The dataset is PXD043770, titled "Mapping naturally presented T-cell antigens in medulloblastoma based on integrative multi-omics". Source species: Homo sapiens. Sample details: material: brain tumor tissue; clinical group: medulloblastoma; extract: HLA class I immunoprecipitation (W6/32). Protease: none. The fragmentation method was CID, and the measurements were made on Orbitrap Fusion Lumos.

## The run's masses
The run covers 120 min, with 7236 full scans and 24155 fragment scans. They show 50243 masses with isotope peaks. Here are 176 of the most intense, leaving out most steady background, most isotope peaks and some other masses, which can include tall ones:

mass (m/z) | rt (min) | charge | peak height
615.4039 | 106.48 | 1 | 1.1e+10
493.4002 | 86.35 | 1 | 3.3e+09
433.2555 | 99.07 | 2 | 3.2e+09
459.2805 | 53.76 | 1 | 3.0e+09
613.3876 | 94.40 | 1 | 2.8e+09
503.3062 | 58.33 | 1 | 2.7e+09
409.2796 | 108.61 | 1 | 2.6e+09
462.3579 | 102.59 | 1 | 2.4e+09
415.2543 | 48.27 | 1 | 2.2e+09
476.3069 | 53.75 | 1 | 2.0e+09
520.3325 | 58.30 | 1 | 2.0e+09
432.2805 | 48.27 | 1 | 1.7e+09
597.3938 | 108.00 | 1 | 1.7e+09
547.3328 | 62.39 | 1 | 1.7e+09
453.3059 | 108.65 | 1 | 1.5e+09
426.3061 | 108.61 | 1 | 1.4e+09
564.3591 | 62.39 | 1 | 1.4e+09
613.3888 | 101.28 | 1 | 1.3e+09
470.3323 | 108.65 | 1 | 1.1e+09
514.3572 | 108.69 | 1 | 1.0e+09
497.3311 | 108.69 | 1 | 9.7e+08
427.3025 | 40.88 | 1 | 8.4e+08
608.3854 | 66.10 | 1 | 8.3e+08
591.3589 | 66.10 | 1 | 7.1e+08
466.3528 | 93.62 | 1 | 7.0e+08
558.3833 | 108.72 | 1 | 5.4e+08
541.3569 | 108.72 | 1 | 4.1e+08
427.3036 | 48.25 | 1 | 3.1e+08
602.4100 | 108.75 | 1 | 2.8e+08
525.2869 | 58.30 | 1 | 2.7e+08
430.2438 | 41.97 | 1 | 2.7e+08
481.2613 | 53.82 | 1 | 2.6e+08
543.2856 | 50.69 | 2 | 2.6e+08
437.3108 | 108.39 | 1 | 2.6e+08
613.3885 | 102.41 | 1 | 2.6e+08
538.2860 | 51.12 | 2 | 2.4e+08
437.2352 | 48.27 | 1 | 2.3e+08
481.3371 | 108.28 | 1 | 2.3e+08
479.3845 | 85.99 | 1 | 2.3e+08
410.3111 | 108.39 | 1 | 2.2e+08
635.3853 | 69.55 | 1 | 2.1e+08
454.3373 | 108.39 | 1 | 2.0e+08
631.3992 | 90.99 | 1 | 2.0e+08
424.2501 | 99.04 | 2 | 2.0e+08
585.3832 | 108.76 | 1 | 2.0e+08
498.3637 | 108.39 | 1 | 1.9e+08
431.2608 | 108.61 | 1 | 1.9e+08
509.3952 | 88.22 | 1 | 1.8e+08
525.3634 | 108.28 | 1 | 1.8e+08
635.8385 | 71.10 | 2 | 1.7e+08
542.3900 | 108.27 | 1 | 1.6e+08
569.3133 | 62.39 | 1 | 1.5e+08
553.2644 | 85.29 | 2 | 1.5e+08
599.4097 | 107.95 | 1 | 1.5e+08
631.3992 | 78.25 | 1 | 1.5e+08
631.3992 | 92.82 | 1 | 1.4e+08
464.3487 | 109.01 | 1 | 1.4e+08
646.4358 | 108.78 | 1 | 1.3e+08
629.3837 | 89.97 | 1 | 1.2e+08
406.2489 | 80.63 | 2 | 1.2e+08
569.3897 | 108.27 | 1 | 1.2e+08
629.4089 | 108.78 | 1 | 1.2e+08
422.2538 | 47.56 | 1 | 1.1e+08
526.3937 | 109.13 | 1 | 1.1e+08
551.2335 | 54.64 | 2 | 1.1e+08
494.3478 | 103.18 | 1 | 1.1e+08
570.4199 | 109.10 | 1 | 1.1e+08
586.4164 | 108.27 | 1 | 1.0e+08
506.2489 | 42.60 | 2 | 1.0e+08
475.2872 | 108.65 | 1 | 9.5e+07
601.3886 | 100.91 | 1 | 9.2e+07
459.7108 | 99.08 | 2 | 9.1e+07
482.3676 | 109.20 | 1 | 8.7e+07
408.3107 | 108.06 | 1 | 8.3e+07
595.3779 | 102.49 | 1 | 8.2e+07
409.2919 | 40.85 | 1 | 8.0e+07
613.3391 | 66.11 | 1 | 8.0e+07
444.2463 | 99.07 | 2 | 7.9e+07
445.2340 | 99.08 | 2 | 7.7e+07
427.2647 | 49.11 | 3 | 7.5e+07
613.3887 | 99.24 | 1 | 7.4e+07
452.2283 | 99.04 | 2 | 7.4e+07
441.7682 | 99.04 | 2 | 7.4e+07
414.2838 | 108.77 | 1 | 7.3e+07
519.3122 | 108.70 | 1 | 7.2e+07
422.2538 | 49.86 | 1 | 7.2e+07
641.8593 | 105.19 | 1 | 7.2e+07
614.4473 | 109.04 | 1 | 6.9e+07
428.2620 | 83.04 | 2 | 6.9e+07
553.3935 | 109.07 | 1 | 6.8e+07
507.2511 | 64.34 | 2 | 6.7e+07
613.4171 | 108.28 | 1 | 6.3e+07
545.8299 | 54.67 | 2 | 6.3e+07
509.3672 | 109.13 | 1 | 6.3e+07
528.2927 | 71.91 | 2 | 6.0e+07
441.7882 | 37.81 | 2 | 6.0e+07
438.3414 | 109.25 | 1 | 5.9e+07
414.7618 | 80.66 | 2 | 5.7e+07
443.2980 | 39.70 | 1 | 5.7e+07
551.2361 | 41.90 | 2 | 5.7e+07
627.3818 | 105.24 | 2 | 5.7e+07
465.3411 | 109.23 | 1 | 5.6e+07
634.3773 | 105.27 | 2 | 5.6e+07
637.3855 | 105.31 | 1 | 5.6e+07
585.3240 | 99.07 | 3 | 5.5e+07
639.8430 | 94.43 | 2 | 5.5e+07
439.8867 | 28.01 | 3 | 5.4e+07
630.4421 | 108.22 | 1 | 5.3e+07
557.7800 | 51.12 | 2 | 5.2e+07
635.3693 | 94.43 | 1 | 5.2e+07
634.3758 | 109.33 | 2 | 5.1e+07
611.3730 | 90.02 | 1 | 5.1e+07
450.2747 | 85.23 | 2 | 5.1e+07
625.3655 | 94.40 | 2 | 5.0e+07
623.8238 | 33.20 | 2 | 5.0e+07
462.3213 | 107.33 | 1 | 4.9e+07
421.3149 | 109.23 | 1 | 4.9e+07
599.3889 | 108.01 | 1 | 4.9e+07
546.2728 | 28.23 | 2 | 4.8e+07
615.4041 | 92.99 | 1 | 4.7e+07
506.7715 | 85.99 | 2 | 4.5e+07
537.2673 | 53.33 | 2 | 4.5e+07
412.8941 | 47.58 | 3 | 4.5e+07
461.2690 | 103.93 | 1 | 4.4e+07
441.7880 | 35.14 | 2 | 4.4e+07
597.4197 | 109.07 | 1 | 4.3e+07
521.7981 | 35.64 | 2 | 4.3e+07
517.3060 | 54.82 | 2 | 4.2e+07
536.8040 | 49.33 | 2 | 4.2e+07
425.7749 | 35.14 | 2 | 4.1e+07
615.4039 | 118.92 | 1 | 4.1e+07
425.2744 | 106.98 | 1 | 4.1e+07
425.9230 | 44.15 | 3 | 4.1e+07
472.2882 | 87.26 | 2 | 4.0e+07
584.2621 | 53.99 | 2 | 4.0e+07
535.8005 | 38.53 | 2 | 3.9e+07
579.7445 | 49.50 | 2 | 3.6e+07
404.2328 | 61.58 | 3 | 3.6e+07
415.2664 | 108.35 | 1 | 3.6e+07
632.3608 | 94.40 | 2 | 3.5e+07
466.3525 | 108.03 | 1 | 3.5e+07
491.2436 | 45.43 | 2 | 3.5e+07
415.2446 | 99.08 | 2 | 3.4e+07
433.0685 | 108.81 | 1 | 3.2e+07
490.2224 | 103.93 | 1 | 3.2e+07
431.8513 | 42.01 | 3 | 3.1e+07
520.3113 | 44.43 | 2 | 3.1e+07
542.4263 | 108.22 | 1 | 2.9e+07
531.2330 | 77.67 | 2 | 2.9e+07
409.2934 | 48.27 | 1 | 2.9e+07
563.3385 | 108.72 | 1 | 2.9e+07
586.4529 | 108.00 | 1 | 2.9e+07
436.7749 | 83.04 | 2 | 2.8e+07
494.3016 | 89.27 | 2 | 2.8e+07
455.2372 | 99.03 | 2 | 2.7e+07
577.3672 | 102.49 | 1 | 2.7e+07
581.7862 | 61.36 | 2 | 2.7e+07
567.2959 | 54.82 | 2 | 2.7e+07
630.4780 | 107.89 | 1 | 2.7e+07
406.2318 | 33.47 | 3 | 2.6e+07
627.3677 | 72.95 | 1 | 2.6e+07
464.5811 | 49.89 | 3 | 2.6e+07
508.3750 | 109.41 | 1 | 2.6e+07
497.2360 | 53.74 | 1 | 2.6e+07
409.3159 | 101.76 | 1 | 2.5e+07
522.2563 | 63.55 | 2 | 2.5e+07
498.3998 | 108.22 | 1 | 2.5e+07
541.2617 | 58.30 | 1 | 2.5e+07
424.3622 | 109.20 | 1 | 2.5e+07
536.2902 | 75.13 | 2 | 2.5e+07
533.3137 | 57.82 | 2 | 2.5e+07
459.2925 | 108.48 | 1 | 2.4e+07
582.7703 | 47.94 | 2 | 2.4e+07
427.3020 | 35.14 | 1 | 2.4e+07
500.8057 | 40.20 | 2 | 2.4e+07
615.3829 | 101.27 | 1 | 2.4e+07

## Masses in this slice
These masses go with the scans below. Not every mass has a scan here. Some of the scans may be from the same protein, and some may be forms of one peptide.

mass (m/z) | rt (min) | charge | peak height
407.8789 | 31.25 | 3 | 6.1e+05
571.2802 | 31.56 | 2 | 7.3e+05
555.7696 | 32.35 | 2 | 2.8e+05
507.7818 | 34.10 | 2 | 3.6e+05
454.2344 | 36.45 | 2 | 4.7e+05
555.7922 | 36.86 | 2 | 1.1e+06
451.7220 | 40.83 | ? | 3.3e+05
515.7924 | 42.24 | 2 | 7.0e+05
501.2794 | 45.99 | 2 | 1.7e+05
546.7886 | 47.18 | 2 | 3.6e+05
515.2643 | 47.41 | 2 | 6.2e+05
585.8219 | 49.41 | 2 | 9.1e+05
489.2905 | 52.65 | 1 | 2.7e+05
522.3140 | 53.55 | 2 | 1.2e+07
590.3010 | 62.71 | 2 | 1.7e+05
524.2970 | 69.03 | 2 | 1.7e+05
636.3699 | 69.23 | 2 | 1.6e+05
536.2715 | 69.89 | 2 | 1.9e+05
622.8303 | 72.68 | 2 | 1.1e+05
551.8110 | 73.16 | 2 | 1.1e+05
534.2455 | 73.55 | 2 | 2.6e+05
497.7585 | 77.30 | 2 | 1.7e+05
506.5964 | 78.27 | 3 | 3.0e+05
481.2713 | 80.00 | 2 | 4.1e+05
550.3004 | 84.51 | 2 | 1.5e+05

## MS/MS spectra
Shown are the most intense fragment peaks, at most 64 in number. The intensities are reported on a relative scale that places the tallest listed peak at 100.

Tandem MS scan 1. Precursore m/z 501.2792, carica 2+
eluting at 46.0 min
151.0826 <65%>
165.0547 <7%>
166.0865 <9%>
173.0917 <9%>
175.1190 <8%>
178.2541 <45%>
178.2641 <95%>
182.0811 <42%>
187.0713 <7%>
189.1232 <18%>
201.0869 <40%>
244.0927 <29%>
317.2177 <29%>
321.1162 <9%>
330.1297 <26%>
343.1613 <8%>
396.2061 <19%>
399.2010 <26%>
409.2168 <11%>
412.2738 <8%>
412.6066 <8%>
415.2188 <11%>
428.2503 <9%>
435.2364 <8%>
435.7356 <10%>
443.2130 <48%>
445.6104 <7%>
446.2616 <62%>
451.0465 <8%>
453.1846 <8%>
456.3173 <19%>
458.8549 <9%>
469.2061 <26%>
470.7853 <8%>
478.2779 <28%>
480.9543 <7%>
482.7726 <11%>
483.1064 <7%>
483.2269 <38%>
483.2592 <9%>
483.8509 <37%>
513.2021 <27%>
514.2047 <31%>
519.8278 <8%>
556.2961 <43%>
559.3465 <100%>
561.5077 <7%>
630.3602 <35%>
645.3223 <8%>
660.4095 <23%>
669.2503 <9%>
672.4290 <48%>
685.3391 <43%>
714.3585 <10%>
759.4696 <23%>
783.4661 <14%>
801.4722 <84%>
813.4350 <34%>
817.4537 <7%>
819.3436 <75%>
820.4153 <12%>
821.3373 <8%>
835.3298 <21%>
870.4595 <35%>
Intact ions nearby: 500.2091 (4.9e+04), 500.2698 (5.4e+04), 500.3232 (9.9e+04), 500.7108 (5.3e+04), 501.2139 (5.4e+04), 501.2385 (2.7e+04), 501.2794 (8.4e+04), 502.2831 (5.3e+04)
Annotation: y5 559.3465, y7 801.4722, y4 446.2616, y6 672.4290, b4 443.2130, b6 685.3391, b5 556.2961, b2 201.0869, b8 870.4595, b7 813.4350, y3 317.2177, b3 330.1297, y2 189.1232, y7-H2O 783.4661, a4 415.2188, b8++ 435.7356, a2 173.0917, y4-H2O 428.2503
Likeliest peptide: AEEILEKGL
Confidence: very high
Protein: Large ribosomal subunit protein uL5 (RPL11, P62913)

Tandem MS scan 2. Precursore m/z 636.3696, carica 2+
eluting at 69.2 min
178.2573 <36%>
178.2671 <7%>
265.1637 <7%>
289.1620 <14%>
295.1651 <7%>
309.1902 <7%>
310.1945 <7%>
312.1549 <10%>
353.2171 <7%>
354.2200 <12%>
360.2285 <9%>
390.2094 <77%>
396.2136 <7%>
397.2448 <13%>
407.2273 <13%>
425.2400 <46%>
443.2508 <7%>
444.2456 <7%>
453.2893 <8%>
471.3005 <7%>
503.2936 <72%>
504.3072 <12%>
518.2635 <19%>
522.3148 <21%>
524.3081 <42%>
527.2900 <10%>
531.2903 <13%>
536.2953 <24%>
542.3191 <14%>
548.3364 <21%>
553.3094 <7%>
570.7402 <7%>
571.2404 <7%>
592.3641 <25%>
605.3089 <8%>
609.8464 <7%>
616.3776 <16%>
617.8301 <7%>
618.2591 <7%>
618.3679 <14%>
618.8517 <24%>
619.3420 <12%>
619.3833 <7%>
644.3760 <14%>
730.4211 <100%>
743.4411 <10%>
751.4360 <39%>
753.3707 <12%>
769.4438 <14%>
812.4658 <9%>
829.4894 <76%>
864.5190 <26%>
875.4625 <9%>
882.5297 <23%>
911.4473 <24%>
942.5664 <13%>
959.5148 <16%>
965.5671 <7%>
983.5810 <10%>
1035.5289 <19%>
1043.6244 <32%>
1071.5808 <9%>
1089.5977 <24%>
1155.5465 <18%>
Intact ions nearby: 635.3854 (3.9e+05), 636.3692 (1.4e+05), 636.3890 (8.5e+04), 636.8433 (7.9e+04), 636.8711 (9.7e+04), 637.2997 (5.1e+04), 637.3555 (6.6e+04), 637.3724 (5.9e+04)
Annotation: y6 730.4211, y3 390.2094, y7 829.4894, y4 503.2936, b4-H2O 425.2400, b5-H2O 524.3081, b7-H2O 751.4360, y9 1043.6244, b8-H2O 864.5190, b8 882.5297, y9++ 522.3148, y5 616.3776, b5 542.3191, y2 289.1620, b7 769.4438, y8 942.5664, b9 983.5810, b3-H2O 312.1549, y7-NH3 812.4658, b4 443.2508, b9-H2O 965.5671
Likeliest peptide: EVTIVNILTNR
Confidence: very high
Protein: Annexin A2 (ANXA2, P07355)
Likely interfering peptide: EAISEVLQDLR (2+), giving y4 531.2903, y5 644.3760, y6 743.4411, y8 959.5148

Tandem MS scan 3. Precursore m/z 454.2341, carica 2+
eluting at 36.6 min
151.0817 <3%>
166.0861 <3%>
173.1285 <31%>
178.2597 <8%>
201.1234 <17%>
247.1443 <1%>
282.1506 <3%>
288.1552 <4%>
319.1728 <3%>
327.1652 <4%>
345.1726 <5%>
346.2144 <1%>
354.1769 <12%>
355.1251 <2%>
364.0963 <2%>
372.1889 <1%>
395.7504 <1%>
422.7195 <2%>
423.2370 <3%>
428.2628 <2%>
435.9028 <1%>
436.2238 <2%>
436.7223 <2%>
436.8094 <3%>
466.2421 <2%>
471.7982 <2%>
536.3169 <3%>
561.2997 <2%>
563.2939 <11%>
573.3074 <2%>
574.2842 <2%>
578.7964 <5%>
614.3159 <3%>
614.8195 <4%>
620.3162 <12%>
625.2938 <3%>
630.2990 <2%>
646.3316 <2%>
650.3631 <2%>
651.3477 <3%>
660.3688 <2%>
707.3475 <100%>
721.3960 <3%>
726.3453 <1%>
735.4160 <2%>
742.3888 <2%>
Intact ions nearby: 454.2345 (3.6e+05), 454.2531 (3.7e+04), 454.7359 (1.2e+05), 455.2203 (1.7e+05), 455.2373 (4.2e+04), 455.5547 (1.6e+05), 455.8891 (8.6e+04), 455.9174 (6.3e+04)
Annotation: y7 707.3475, a2 173.1285, b2 201.1234, y7++ 354.1769, y6 620.3162, y5 563.2939, b4-H2O 327.1652, b3 288.1552, y5++ 282.1506, y3 319.1728, y4 466.2421
Likeliest peptide: SISGPFGSR
Confidence: very high
Protein: Periodic tryptophan protein 1 homolog (PWP1, Q13610)

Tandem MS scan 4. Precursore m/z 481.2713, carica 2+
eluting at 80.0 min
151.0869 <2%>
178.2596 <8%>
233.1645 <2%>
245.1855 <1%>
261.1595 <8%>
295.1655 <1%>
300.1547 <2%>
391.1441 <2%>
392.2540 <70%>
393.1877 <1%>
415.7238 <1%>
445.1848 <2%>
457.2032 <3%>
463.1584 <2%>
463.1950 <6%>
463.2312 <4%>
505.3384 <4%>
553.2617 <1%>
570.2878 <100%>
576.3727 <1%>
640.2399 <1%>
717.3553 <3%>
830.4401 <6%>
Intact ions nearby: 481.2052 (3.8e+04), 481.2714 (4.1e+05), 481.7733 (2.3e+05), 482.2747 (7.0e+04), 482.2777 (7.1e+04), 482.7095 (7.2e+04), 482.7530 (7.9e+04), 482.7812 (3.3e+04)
Annotation: b6 570.2878, y3 392.2540, int. IF 261.1595, b8 830.4401, y4 505.3384, b7 717.3553, b5 457.2032, int. IF-CO 233.1645, b6-NH3 553.2617, y2 245.1855, y5 576.3727
Likeliest peptide: AGQEAIFIL
Confidence: very high
Protein: DNA polymerase epsilon subunit 4 (POLE4, Q9NR33)

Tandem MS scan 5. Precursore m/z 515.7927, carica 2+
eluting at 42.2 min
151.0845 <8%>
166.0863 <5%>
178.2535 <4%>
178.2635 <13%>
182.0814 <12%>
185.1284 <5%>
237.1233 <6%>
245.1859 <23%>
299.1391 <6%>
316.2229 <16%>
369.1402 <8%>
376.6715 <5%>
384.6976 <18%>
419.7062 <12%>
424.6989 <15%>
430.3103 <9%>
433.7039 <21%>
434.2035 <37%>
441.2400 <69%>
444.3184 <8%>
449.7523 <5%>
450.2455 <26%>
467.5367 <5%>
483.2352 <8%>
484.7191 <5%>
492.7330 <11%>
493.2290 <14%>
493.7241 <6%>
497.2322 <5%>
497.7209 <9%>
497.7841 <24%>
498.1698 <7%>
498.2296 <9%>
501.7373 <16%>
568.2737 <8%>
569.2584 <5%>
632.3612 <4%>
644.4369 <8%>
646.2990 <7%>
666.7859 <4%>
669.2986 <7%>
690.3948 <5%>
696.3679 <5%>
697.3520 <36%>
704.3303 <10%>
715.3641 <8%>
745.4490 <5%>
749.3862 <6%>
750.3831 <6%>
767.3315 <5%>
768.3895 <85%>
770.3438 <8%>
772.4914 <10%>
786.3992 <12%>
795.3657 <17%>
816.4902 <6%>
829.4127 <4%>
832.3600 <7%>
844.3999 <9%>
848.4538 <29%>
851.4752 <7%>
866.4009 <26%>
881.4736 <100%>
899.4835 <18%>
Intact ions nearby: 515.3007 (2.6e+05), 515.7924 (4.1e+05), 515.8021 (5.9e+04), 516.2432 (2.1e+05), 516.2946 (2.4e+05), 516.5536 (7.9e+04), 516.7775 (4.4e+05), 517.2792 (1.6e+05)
Annotation: b8-H2O 881.4736, b7-H2O 768.3895, b8-H2O++ 441.2400, b6-H2O 697.3520, b8++ 450.2455, y2 245.1859, b8 899.4835, b7-H2O++ 384.6976, y3 316.2229, b7 786.3992, y7 772.4914, y6 644.4369, b6 715.3641, b3-H2O 369.1402, b4-H2O 497.2322, int. AL 185.1284
Likeliest peptide: EEQKTVALI
Confidence: very high
Protein: GTPase IMAP family member 7 (GIMAP7, Q8NHV1)

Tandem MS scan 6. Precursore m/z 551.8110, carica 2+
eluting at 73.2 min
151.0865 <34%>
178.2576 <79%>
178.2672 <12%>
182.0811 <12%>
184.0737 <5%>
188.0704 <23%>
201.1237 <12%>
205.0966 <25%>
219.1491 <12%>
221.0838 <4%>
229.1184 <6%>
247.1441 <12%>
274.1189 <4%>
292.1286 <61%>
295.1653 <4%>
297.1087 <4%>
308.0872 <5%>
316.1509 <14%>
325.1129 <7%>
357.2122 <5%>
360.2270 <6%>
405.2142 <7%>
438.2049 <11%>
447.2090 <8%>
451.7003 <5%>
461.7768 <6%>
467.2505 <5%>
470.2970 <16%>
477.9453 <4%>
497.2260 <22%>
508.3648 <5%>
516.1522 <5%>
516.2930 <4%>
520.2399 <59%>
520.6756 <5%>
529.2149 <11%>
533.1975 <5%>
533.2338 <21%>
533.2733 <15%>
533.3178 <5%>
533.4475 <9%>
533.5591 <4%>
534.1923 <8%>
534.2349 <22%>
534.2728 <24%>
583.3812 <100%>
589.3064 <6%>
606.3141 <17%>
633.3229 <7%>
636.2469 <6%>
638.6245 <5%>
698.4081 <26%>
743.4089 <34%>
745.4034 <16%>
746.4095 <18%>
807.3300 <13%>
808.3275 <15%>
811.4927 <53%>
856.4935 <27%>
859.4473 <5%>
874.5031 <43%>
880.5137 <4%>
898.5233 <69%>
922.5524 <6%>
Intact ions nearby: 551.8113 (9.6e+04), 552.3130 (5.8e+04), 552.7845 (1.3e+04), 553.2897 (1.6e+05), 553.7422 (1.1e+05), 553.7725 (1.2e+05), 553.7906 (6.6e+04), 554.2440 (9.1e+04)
Annotation: b5 583.3812, b8 898.5233, y2 292.1286, y4 520.2399, b7 811.4927, y7 874.5031, y7-H2O 856.4935, b6 698.4081, y1 205.0966, y6 746.4095, b4 470.2970, int. DLS 316.1509, a2 201.1237, y3 405.2142, y5 633.3229, b2 229.1184, b3 357.2122, b8-H2O 880.5137, y2-H2O 274.1189
Likeliest peptide: VEKLLDLSW
Confidence: very high
Protein: Protein mono-ADP-ribosyltransferase PARP4 (PARP4, Q9UKK3)

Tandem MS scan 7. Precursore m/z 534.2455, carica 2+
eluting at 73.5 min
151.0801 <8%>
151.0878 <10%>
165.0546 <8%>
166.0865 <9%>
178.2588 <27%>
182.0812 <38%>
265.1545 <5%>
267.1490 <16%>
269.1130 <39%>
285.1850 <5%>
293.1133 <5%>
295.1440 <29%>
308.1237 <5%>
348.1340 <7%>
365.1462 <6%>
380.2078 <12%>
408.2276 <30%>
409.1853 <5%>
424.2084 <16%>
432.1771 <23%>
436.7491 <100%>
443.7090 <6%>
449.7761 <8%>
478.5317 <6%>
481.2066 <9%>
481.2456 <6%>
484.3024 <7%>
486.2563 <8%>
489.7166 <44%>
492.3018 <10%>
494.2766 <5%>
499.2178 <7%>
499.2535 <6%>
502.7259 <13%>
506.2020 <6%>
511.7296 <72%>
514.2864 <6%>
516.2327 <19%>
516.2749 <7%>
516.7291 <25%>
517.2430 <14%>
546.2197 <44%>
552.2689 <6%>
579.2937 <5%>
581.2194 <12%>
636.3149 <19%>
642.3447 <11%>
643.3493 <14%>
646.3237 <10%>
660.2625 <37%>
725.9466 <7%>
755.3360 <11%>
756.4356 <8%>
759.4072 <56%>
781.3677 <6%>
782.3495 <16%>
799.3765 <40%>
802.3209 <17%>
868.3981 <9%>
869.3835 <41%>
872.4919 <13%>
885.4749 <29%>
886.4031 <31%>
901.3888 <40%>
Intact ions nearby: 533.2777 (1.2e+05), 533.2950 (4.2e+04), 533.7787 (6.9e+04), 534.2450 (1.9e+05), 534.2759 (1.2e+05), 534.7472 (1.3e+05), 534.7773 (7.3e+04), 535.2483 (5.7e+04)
Annotation: y5 546.2197, b8-NH3 869.3835, b7 799.3765, y2 269.1130, y1 182.0812, y6 660.2625, b8 886.4031, b3 408.2276, b2 295.1440, y3 432.1771, b6 636.3149, b7-NH3 782.3495, a2 267.1490, y7-H2O 755.3360, b8-H2O 868.3981, b7-H2O 781.3677, int. GGYS 365.1462, int. GYS 308.1237, b5 579.2937
Likeliest peptide: FFLNGGYSY
Confidence: very high
Protein: Adenylate cyclase type 8 (ADCY8, P40145)
Likely interfering peptide: TLADLQLEY (2+), giving y3 424.2084, b5 514.2864, y4 552.2689, b6 642.3447

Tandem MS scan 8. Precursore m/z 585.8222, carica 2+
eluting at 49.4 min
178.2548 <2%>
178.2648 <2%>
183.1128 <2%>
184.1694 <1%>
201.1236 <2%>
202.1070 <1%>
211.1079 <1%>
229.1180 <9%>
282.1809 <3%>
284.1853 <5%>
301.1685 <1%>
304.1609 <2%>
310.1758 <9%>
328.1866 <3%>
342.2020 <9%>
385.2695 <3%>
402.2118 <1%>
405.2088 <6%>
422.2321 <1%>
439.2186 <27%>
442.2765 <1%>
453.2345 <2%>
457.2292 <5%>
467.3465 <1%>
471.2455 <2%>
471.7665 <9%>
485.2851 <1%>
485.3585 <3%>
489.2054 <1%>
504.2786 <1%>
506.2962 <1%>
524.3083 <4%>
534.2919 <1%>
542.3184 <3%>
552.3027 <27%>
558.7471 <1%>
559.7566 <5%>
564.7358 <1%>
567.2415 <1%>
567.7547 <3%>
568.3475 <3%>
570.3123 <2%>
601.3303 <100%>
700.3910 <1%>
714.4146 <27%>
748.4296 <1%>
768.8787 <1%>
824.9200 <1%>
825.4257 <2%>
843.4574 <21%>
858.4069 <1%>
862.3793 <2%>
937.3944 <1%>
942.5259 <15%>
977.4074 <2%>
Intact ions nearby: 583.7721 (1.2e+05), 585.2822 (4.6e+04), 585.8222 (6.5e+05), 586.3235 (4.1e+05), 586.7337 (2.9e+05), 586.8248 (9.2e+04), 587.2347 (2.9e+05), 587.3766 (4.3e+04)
Annotation: y5 601.3303, b5-H2O 552.3027, b4-H2O 439.2186, y6 714.4146, y7 843.4574, y8 942.5259, b3-H2O 310.1758, y8++ 471.7665, b2 229.1180, int. VEL 342.2020, y3 405.2088, b4 457.2292, a5 542.3184, b3 328.1866, a2 201.1236, b5 570.3123, y2 304.1609, y4 504.2786, b2-H2O 211.1079, b7-H2O 748.4296, y5++ 301.1685, y7++ 422.2321
Likeliest peptide: EVVELPVTER
Confidence: very high
Protein: TBC1 domain family member 10A (TBC1D10A, Q9BXI6)

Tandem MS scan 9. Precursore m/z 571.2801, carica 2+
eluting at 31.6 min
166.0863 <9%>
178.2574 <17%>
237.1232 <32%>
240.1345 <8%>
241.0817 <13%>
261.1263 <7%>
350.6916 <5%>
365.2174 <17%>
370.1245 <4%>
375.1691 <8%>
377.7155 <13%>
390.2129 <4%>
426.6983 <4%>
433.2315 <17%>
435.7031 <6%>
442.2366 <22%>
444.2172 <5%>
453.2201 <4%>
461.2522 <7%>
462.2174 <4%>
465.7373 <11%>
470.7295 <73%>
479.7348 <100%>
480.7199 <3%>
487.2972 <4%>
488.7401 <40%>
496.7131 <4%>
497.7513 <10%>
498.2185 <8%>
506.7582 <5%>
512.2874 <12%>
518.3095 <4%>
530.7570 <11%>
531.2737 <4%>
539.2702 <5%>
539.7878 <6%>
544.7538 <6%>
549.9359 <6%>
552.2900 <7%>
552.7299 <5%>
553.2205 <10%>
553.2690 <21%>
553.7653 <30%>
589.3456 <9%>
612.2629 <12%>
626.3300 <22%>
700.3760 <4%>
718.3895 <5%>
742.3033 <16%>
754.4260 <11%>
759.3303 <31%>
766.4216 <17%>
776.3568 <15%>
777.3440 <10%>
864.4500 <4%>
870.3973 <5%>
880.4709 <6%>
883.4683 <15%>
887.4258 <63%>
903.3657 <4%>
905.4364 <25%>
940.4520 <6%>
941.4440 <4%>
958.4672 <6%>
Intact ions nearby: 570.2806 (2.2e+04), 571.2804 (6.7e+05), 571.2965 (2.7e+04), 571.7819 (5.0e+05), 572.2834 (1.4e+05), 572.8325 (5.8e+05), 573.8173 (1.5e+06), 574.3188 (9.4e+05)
Annotation: b8-H2O++ 479.7348, b7-H2O 887.4258, b8++ 488.7401, y2 237.1232, b6-H2O 759.3303, b7 905.4364, y5 626.3300, y7++ 442.2366, y7-H2O++ 433.2315, y3 365.2174, y7 883.4683, b2-H2O 241.0817, y6++ 377.7155, y4 512.2874, b5-H2O 612.2629, y6 754.4260, y8-H2O++ 497.7513, b6 777.3440, y1 166.0863, b4-H2O 498.2185, int. NFKA 461.2522, b8-H2O 958.4672, b7-H2O++ 444.2172, y8++ 506.7582, int. KNFK 518.3095, b3-H2O 370.1245, int. KNF 390.2129, b7++ 453.2201
Likeliest peptide: EEEKNFKAF
Confidence: very high
Protein: Large ribosomal subunit protein eL13 (RPL13, P26373)

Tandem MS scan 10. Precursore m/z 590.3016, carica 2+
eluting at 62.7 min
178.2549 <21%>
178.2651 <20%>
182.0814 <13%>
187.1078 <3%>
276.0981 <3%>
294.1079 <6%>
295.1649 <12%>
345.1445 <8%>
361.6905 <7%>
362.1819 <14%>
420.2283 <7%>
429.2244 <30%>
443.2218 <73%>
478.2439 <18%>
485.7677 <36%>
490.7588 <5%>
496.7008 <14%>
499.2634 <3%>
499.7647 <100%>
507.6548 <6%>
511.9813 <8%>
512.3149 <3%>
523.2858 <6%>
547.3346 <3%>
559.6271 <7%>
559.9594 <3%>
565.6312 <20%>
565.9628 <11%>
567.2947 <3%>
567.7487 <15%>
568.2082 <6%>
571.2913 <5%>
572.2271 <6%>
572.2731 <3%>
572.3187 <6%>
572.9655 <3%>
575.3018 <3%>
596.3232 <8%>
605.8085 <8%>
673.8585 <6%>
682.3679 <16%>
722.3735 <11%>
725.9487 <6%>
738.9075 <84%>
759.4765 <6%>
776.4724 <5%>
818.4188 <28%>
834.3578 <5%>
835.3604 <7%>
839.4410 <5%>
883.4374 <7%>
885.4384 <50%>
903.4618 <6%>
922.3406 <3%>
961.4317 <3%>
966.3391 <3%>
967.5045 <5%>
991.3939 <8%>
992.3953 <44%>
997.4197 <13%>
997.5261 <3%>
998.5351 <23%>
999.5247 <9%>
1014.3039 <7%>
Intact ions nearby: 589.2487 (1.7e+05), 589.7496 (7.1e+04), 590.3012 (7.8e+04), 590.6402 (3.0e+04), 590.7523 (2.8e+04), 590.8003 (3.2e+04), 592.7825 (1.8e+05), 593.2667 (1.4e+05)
Annotation: b8++ 499.7647, b7++ 443.2218, b7 885.4384, y6 818.4188, y7++ 478.2439, b3 362.1819, y1 182.0814, y2 295.1649, b6 722.3735, b6++ 361.6905, b8-H2O++ 490.7588, b5 575.3018
Likeliest peptide: (pyro)-QLHGRFYLY
Confidence: very high
Protein: WD repeat-containing protein 81 (WDR81, Q562E7)

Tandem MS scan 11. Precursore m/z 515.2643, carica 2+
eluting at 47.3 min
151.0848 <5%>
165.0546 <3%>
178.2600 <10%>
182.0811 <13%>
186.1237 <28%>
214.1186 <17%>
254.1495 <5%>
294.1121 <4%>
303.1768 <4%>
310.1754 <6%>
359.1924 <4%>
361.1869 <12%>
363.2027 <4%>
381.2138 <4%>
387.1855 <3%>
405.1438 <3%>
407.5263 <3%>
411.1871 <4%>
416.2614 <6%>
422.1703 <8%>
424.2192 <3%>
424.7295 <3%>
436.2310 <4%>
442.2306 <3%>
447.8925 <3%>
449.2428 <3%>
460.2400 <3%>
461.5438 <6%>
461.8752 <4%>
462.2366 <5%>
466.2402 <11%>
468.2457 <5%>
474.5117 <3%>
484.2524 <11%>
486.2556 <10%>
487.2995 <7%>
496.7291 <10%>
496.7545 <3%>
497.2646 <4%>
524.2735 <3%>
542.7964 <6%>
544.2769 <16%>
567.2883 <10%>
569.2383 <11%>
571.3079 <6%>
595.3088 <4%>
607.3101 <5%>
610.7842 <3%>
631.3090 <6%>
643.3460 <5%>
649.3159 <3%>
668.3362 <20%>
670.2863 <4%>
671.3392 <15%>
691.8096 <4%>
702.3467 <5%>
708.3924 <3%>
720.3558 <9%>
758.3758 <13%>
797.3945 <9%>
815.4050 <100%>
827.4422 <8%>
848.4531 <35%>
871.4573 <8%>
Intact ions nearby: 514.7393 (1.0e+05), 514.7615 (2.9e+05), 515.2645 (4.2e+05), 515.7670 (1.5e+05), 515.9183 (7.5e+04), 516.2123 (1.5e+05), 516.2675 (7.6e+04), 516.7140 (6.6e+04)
Annotation: b8 848.4531, y4 544.2769, y1 182.0811, y6 758.3758, b5 486.2556, b7 720.3558, y7 871.4573, b6-H2O 631.3090, y2 310.1754, b3-H2O 254.1495, y5 643.3460, b7-H2O 702.3467, b5-H2O 468.2457, y3-H2O 363.2027, y3 381.2138, y7++ 436.2310, a4 359.1924, b4 387.1855, b8++ 424.7295, b6 649.3159
Likeliest peptide: ASLDVYAKY
Confidence: very high
Protein: Mediator of RNA polymerase II transcription subunit 12 (MED12, Q93074)
Likely interfering peptide: NVFTTGFSR (2+), giving b2 214.1186, b3 361.1869, b4 462.2366, y4 466.2402, y5 567.2883, y6 668.3362, y7 815.4050

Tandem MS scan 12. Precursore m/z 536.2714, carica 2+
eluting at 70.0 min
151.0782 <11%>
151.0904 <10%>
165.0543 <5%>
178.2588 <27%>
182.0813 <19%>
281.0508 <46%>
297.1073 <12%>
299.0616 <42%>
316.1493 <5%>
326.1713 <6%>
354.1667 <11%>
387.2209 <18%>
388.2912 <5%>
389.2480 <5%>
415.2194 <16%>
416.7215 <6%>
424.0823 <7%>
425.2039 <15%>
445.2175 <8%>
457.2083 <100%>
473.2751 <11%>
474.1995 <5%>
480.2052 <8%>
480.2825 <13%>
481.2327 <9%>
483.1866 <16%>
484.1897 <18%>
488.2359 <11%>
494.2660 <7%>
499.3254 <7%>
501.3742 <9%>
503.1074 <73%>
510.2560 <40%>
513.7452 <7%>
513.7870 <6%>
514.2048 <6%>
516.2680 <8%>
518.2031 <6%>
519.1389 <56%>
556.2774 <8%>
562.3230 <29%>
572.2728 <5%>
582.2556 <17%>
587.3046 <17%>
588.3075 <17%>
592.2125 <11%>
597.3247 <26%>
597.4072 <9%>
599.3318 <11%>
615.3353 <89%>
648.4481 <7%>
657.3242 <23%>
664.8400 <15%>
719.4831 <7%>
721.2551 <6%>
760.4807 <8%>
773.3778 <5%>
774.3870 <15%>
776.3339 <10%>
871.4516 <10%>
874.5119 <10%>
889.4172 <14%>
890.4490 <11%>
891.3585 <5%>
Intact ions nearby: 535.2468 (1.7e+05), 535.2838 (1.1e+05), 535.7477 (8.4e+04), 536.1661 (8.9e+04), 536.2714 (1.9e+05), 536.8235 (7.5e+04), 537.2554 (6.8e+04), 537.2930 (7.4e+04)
Annotation: y3 457.2083, b6 615.3353, b6-H2O 597.3247, y5 657.3242, y1 182.0813, a4 387.2209, b4 415.2194, y4 556.2774, b5 516.2680, b3 316.1493
Likeliest peptide: SEVVTVFQY
Confidence: very high
Protein: Rho family-interacting cell polarization regulator 2 (RIPOR2, Q9Y4F9)
Likely interfering peptide: GTISEVWDY (2+), giving y2 297.1073, y3 483.1866, b5 488.2359, y4 582.2556, b6 587.3046, b7 773.3778

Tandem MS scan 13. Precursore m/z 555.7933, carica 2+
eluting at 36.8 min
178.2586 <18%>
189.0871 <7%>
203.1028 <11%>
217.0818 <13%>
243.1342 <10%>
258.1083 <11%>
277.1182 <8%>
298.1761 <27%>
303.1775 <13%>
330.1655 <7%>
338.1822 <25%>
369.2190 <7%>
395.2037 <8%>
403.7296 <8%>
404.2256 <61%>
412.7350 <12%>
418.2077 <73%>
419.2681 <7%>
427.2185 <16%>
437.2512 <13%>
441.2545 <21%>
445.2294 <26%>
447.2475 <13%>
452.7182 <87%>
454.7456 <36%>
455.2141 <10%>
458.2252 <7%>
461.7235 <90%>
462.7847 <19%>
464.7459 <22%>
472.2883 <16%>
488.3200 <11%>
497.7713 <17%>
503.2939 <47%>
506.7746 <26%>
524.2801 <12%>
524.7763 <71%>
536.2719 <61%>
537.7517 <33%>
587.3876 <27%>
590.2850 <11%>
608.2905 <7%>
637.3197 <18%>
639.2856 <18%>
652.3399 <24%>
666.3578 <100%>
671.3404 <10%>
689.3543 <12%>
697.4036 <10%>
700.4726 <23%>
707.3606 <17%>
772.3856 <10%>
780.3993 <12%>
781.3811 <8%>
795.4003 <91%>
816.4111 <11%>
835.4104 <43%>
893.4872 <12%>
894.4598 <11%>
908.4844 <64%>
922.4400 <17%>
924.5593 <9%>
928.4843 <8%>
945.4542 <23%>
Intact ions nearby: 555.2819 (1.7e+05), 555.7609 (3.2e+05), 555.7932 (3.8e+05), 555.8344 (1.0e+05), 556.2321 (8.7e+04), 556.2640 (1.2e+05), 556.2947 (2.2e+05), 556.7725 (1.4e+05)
Annotation: y5 666.3578, y6 795.4003, y7 908.4844, y3 404.2256, y4 503.2939, y7++ 454.7456, b3-H2O 298.1761, b4 445.2294, b6 707.3606, b4-H2O 427.2185, y2 303.1775, b6-H2O 689.3543, b5-H2O 590.2850, b2 203.1028, b5 608.2905
Likeliest peptide: TTIEYVTQR
Confidence: very high
Protein: Glutamate receptor ionotropic, kainate 3 (GRIK3, Q13003)
Likely interfering peptide: SELQSQVRY (2+), giving b2 217.0818, b3 330.1655, y2 338.1822, y3 437.2512, b4 458.2252, y5 652.3399, b7 772.3856, y6 780.3993, y7 893.4872, b8 928.4843

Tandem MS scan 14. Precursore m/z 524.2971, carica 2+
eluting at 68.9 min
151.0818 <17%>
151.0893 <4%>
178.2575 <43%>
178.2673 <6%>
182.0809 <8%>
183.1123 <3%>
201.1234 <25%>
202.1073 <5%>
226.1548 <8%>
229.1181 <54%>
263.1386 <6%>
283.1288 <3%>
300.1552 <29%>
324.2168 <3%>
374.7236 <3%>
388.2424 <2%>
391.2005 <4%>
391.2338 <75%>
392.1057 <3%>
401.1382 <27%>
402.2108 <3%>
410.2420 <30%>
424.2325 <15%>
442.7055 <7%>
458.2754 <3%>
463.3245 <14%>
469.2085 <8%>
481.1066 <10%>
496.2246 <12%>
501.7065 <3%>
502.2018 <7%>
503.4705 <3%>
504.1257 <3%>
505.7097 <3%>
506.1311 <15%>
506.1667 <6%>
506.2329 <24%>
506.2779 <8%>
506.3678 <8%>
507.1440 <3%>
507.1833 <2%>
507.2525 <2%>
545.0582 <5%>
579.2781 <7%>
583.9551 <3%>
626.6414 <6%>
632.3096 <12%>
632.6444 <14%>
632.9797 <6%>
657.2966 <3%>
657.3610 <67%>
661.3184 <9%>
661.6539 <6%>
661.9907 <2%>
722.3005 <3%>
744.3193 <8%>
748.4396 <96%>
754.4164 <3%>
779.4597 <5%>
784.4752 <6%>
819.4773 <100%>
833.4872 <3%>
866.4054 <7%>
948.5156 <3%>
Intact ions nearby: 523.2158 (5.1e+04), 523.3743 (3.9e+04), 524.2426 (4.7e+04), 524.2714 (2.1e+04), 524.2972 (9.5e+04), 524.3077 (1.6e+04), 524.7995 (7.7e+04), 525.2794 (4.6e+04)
Annotation: y7 819.4773, y6 748.4396, y3 391.2338, b6 657.3610, b2 229.1181, y7++ 410.2420, b3 300.1552, a2 201.1234, int. PK 226.1548, y6++ 374.7236, y8 948.5156, b7 754.4164
Likeliest peptide: VEAPFIPKF
Confidence: very high
Protein: cAMP-dependent protein kinase catalytic subunit beta (PRKACB, P22694) (or a close relative)

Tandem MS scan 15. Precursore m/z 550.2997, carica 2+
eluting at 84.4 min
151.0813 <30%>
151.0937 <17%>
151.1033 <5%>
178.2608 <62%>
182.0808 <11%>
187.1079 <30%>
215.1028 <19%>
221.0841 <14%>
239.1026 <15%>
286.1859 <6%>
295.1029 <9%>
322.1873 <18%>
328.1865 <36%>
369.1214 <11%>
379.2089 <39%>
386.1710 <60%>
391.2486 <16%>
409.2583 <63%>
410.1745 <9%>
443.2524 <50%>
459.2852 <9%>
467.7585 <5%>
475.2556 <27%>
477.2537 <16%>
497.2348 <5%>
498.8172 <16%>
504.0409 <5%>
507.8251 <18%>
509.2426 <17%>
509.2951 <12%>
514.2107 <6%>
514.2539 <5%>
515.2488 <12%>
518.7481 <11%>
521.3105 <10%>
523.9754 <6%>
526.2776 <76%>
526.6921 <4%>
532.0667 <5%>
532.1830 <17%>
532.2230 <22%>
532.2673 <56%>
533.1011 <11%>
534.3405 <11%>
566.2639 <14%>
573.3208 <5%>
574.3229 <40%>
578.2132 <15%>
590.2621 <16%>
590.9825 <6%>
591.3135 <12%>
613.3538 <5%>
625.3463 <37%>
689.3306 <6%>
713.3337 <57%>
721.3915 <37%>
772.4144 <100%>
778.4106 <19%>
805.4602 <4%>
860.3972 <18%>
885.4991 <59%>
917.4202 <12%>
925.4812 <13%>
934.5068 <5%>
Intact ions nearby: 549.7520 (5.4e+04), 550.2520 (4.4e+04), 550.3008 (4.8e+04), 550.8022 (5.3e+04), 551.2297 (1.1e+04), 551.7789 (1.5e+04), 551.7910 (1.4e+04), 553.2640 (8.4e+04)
Annotation: y6 772.4144, y4 526.2776, y7 885.4991, y7++ 443.2524, b5 574.3229, y3 379.2089, b6 721.3915, y5 625.3463, b3 328.1865, a2 187.1079, b4 475.2556, b7 778.4106, b2 215.1028, y2 322.1873, b8 925.4812
Likeliest peptide: DVIFVFGFR
Confidence: very high
Protein: Small ribosomal subunit protein eS24 (RPS24, P62847)
Likely interfering peptide: YVM(ox)VGFFGY (2+), giving y1 182.0808, y2 239.1026, y3 386.1710, b3 410.1745, b4 509.2426, b5 566.2639, y5 590.2621, y6 689.3306, b6 713.3337, b7 860.3972, b8 917.4202

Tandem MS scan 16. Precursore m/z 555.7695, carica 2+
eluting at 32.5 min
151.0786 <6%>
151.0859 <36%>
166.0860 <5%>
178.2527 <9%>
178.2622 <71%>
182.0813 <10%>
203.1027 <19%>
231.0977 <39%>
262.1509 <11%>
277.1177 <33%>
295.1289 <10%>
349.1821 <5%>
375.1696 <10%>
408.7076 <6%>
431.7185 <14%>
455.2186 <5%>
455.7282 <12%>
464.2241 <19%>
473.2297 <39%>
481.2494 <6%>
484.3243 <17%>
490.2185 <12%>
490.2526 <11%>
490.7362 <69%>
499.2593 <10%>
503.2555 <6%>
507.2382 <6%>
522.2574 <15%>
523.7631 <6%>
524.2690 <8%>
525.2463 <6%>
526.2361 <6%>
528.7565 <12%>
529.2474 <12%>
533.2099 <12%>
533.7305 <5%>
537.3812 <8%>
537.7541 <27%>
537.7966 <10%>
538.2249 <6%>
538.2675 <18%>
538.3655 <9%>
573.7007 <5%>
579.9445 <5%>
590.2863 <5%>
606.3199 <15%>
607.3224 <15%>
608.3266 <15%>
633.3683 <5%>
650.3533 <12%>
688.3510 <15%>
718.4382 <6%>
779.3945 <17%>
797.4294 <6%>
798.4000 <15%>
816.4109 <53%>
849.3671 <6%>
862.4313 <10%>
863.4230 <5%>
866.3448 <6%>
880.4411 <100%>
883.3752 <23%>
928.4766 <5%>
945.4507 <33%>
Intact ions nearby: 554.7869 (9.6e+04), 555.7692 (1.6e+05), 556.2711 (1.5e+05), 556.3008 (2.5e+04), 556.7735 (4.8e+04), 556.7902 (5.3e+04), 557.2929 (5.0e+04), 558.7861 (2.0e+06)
Annotation: y7 880.4411, b7 816.4109, b2 231.0977, b8++ 473.2297, b8 945.4507, y2-H2O 277.1177, a2 203.1027, b8-H2O++ 464.2241, y6 779.3945, b6 688.3510, b7-H2O 798.4000, y4 522.2574, y7-H2O++ 431.7185, y5 650.3533, y7-H2O 862.4313, y2 295.1289, b7++ 408.7076, y7-NH3 863.4230, y1 166.0860
Likeliest peptide: TETEKVQEF
Confidence: very high
Protein: RalA-binding protein 1 (RALBP1, Q15311)

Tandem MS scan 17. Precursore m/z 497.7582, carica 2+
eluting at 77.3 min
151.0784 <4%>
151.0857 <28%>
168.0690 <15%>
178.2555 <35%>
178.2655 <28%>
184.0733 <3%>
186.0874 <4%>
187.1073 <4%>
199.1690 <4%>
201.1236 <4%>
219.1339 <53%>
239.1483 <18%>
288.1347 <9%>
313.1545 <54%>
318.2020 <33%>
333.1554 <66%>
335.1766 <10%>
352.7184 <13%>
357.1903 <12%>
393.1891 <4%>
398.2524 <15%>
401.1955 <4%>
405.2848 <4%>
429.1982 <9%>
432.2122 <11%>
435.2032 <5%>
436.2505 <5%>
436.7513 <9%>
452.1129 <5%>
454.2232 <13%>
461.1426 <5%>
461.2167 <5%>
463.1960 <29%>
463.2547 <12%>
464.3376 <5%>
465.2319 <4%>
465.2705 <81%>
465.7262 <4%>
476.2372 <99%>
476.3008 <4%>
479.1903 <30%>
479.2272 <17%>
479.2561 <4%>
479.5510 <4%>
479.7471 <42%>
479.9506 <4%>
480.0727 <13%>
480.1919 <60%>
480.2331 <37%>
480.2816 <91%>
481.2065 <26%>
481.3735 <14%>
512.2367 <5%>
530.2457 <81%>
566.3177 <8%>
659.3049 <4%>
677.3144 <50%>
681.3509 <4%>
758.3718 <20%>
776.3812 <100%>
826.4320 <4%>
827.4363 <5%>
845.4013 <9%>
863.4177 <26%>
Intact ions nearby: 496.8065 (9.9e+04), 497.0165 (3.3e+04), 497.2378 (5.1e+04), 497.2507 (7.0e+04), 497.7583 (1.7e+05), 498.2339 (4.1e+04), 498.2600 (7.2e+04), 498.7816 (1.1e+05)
Annotation: b7 776.3812, b5 530.2457, y4 465.2705, y2 219.1339, b6 677.3144, y3 318.2020, b8 863.4177, b7-H2O 758.3718, b8-H2O 845.4013, b4 429.1982, y5 566.3177, b5-H2O 512.2367, b6-H2O 659.3049, y2-H2O 201.1236, y6 681.3509
Likeliest peptide: AEIDTFVSL
Confidence: very high
Protein: Inositol 1,4,5-trisphosphate-gated calcium channel ITPR1 (ITPR1, Q14643)

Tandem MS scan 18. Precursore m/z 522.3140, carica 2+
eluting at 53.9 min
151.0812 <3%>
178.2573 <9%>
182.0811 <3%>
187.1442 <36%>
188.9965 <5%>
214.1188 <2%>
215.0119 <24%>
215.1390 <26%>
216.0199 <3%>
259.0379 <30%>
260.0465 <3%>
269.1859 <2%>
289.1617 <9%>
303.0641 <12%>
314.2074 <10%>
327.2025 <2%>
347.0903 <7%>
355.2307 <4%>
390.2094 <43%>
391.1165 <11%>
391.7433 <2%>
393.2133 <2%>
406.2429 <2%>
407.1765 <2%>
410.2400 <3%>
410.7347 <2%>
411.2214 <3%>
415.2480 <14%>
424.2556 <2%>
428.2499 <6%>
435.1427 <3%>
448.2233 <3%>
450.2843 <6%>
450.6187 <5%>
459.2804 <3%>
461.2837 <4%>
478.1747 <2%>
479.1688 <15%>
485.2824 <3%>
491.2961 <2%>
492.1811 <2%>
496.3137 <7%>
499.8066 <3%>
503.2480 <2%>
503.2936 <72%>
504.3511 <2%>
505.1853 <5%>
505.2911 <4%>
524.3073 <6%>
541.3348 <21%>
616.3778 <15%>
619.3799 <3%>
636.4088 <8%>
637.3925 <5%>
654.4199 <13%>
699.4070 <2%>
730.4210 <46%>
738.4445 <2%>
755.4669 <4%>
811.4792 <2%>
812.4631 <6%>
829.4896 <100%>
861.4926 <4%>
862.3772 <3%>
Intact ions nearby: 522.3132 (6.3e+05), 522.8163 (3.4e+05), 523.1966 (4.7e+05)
Compared with scan 2, this peptide measures about 228.11 Da lighter. Recurring here: scan 2's y2, y3, y4, y5, y6 and y7. Moved by the same mass: scan 2's b4 to 215.1390 (b2 here), b5 to 314.2074 (b3 here), b7 to 541.3348 (b5 here), b8 to 654.4199 (b6 here), b9 to 755.4669 (b7 here).
Annotation: y7 829.4896, y4 503.2936, y6 730.4210, y3 390.2094, a2 187.1442, b2 215.1390, b5 541.3348, y5 616.3778, y7++ 415.2480, b6 654.4199, b3 314.2074, y2 289.1617, b6-H2O 636.4088, y7-NH3 812.4631, b5-NH3 524.3073, b4 428.2499, b6-NH3 637.3925, b7 755.4669, b4-NH3 411.2214, y4-H2O 485.2824, b4-H2O 410.2400, b7-NH3 738.4445, y7-H2O 811.4792, int. VN 214.1188, y7-H2O++ 406.2429, int. IVN 327.2025
Likeliest peptide: TIVNILTNR
Confidence: very high
Protein: Annexin A2 (ANXA2, P07355)

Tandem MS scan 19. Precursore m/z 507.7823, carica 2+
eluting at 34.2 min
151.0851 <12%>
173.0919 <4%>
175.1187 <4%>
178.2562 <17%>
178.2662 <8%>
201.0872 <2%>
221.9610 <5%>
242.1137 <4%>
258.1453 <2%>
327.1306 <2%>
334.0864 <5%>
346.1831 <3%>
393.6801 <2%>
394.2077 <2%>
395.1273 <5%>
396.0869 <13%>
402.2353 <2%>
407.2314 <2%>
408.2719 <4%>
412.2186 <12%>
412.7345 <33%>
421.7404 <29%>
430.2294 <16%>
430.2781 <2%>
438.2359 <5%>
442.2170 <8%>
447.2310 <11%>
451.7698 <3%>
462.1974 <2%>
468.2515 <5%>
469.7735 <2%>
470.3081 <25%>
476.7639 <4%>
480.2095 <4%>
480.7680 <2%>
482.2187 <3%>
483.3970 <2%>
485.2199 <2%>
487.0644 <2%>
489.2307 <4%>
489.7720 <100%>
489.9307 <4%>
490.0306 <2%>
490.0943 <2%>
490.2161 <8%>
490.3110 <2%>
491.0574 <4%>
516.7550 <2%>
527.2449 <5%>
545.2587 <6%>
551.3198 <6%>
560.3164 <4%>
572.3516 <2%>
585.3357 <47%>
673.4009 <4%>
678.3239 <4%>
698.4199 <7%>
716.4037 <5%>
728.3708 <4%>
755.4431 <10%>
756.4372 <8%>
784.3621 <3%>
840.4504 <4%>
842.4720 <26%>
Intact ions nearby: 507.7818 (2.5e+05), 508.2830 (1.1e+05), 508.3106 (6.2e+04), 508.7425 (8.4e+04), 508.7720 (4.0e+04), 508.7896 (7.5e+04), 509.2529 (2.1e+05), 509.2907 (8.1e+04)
Annotation: y5 585.3357, y8-H2O++ 412.7345, y8++ 421.7404, y8 842.4720, y4 470.3081, b5 430.2294, b5-H2O 412.2186, y7 755.4431, y6 698.4199, b6 545.2587, b6-H2O 527.2449, b2 173.0919, y1 175.1187, b3-H2O 242.1137, b9 840.4504, int. SGI 258.1453, a5 402.2353
Likeliest peptide: ATSGIDPVVR
Confidence: very high
Protein: WD and tetratricopeptide repeats protein 1 (WDTC1, Q8N5D0)

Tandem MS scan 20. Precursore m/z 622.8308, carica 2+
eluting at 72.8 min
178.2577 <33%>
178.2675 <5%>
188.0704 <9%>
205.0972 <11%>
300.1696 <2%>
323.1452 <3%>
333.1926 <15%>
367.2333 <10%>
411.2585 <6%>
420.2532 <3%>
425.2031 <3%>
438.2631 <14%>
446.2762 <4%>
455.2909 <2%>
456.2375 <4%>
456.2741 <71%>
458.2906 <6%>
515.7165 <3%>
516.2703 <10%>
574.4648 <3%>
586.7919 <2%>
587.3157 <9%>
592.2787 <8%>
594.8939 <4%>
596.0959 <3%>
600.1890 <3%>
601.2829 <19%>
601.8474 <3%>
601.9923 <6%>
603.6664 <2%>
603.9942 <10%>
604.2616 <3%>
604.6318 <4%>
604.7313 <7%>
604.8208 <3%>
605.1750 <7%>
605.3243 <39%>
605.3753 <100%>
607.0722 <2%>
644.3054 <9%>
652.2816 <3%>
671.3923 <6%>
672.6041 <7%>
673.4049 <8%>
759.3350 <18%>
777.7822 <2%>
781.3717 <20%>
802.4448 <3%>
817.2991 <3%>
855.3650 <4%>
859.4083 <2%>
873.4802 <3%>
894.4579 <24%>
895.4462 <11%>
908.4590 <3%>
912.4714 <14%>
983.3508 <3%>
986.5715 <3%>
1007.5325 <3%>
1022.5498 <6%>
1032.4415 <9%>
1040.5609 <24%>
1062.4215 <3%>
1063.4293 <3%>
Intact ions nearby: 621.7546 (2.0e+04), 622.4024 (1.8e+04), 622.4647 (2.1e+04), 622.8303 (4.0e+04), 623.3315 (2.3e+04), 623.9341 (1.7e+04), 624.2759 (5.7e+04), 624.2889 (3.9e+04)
Annotation: b9 1040.5609, b8-H2O 894.4579, b7-H2O 781.3717, y2 333.1926, b8 912.4714, b8-NH3 895.4462, y1 205.0972, y5 673.4049, b9-H2O 1022.5498, y3 446.2762, y6 802.4448, y7 873.4802, b4-H2O 425.2031, y8 986.5715
Likeliest peptide: EELAENILKW
Confidence: very high
Protein: HAUS augmin-like complex subunit 2 (HAUS2, Q9NVX0)

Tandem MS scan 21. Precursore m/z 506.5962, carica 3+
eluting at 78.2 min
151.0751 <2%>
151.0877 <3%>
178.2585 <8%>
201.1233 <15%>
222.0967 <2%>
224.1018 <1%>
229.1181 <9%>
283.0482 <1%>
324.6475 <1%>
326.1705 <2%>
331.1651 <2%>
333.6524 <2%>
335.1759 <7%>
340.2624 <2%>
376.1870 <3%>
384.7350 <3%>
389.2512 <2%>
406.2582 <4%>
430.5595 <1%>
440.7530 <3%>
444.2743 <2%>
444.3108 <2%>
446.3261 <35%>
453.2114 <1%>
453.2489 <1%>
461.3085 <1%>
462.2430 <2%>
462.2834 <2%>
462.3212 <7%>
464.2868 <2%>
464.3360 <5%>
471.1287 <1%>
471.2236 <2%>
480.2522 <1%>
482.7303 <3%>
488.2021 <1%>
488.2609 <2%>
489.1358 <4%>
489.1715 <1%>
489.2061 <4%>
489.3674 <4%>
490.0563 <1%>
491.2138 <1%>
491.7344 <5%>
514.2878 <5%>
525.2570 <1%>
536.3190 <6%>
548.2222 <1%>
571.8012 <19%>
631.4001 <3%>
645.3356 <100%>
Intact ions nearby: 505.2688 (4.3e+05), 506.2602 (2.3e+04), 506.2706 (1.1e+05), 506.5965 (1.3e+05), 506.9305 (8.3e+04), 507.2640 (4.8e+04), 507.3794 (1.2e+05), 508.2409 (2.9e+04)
Annotation: y10++ 645.3356, y9++ 571.8012, a2 201.1233, b2 229.1181, y4 536.3190, b8++ 491.7344, y8++ 514.2878, b3 376.1870, b8-H2O++ 482.7303, y7++ 440.7530, y3 389.2512, y10+++ 430.5595, b4 491.2138
Likeliest peptide: DLFDFSTRFITR
Confidence: very high
Protein: WD repeat-containing protein 18 (WDR18, Q9BV38)

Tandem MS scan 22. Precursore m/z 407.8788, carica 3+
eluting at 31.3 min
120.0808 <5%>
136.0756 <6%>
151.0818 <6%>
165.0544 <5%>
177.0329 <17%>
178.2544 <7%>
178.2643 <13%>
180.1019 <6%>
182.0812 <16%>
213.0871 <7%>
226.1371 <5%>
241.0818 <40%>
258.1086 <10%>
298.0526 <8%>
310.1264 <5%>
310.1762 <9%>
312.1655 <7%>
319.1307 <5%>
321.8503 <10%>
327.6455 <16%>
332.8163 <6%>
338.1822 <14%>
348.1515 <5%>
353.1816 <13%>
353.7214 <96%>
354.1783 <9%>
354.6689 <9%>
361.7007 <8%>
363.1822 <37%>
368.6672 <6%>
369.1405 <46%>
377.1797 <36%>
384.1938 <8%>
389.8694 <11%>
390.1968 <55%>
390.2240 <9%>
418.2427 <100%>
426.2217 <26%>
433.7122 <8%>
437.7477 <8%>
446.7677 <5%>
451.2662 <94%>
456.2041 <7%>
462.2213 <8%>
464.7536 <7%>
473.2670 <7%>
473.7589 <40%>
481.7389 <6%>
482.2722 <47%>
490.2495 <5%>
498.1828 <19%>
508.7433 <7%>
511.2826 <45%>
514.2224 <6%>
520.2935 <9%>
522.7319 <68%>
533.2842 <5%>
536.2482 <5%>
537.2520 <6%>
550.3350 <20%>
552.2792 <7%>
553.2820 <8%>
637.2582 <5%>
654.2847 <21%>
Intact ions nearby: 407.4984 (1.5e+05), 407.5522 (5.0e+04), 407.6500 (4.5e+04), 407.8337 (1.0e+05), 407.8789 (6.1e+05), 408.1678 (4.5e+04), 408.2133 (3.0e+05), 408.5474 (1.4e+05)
Annotation: y6++ 418.2427, y5++ 353.7214, y3 451.2662, y7++ 482.2722, b3-H2O 369.1405, y7-NH3++ 473.7589, b2-H2O 241.0818, b6-H2O++ 377.1797, b5-H2O 654.2847, y4 550.3350, b4-H2O 498.1828, b5-H2O++ 327.6455, y1 182.0812, y2 338.1822, y7+++ 321.8503, int. EQ 258.1086, y7-H2O++ 473.2670, imm Y 136.0756, y3++ 226.1371
Likeliest peptide: EEQERVLRY
Confidence: very high
Protein: R3H domain-containing protein 4 (R3HDM4, Q96D70)

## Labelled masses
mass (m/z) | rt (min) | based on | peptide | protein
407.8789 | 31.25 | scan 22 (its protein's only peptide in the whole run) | EEQERVLRY | R3HDM4 (rests on one peptide)
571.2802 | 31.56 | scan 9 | EEEKNFKAF | RPL13
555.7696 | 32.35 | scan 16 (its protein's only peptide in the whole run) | TETEKVQEF | RALBP1 (rests on one peptide)
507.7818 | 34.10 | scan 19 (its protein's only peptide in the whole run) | ATSGIDPVVR | WDTC1 (rests on one peptide)
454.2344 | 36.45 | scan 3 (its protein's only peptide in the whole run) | SISGPFGSR | PWP1 (rests on one peptide)
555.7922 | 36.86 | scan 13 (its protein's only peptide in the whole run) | TTIEYVTQR | GRIK3 (rests on one peptide)
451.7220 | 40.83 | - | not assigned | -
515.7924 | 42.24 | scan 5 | EEQKTVALI | GIMAP7
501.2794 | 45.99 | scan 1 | AEEILEKGL | RPL11
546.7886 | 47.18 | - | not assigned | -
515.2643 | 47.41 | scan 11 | ASLDVYAKY | MED12
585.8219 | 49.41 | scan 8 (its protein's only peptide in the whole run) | EVVELPVTER | TBC1D10A (rests on one peptide)
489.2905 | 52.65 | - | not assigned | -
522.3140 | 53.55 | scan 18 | TIVNILTNR | ANXA2
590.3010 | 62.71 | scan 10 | (pyro)-QLHGRFYLY | WDR81
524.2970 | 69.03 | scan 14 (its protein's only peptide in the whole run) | VEAPFIPKF | PRKACB (or a close relative) (rests on one peptide)
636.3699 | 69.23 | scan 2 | EVTIVNILTNR | ANXA2
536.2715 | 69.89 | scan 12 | SEVVTVFQY | RIPOR2
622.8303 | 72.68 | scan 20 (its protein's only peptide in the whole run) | EELAENILKW | HAUS2 (rests on one peptide)
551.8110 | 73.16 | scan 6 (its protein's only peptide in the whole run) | VEKLLDLSW | PARP4 (rests on one peptide)
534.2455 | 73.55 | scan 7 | FFLNGGYSY | ADCY8
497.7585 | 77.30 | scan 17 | AEIDTFVSL | ITPR1
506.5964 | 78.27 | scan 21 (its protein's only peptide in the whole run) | DLFDFSTRFITR | WDR18 (rests on one peptide)
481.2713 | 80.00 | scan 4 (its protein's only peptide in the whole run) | AGQEAIFIL | POLE4 (rests on one peptide)
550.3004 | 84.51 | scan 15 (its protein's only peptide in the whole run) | DVIFVFGFR | RPS24 (rests on one peptide)

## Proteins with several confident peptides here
- Scans 2 and 18: 2 peptides of Annexin A2 (ANXA2, P07355). These scans cover residues 53-63 of its 339 residues.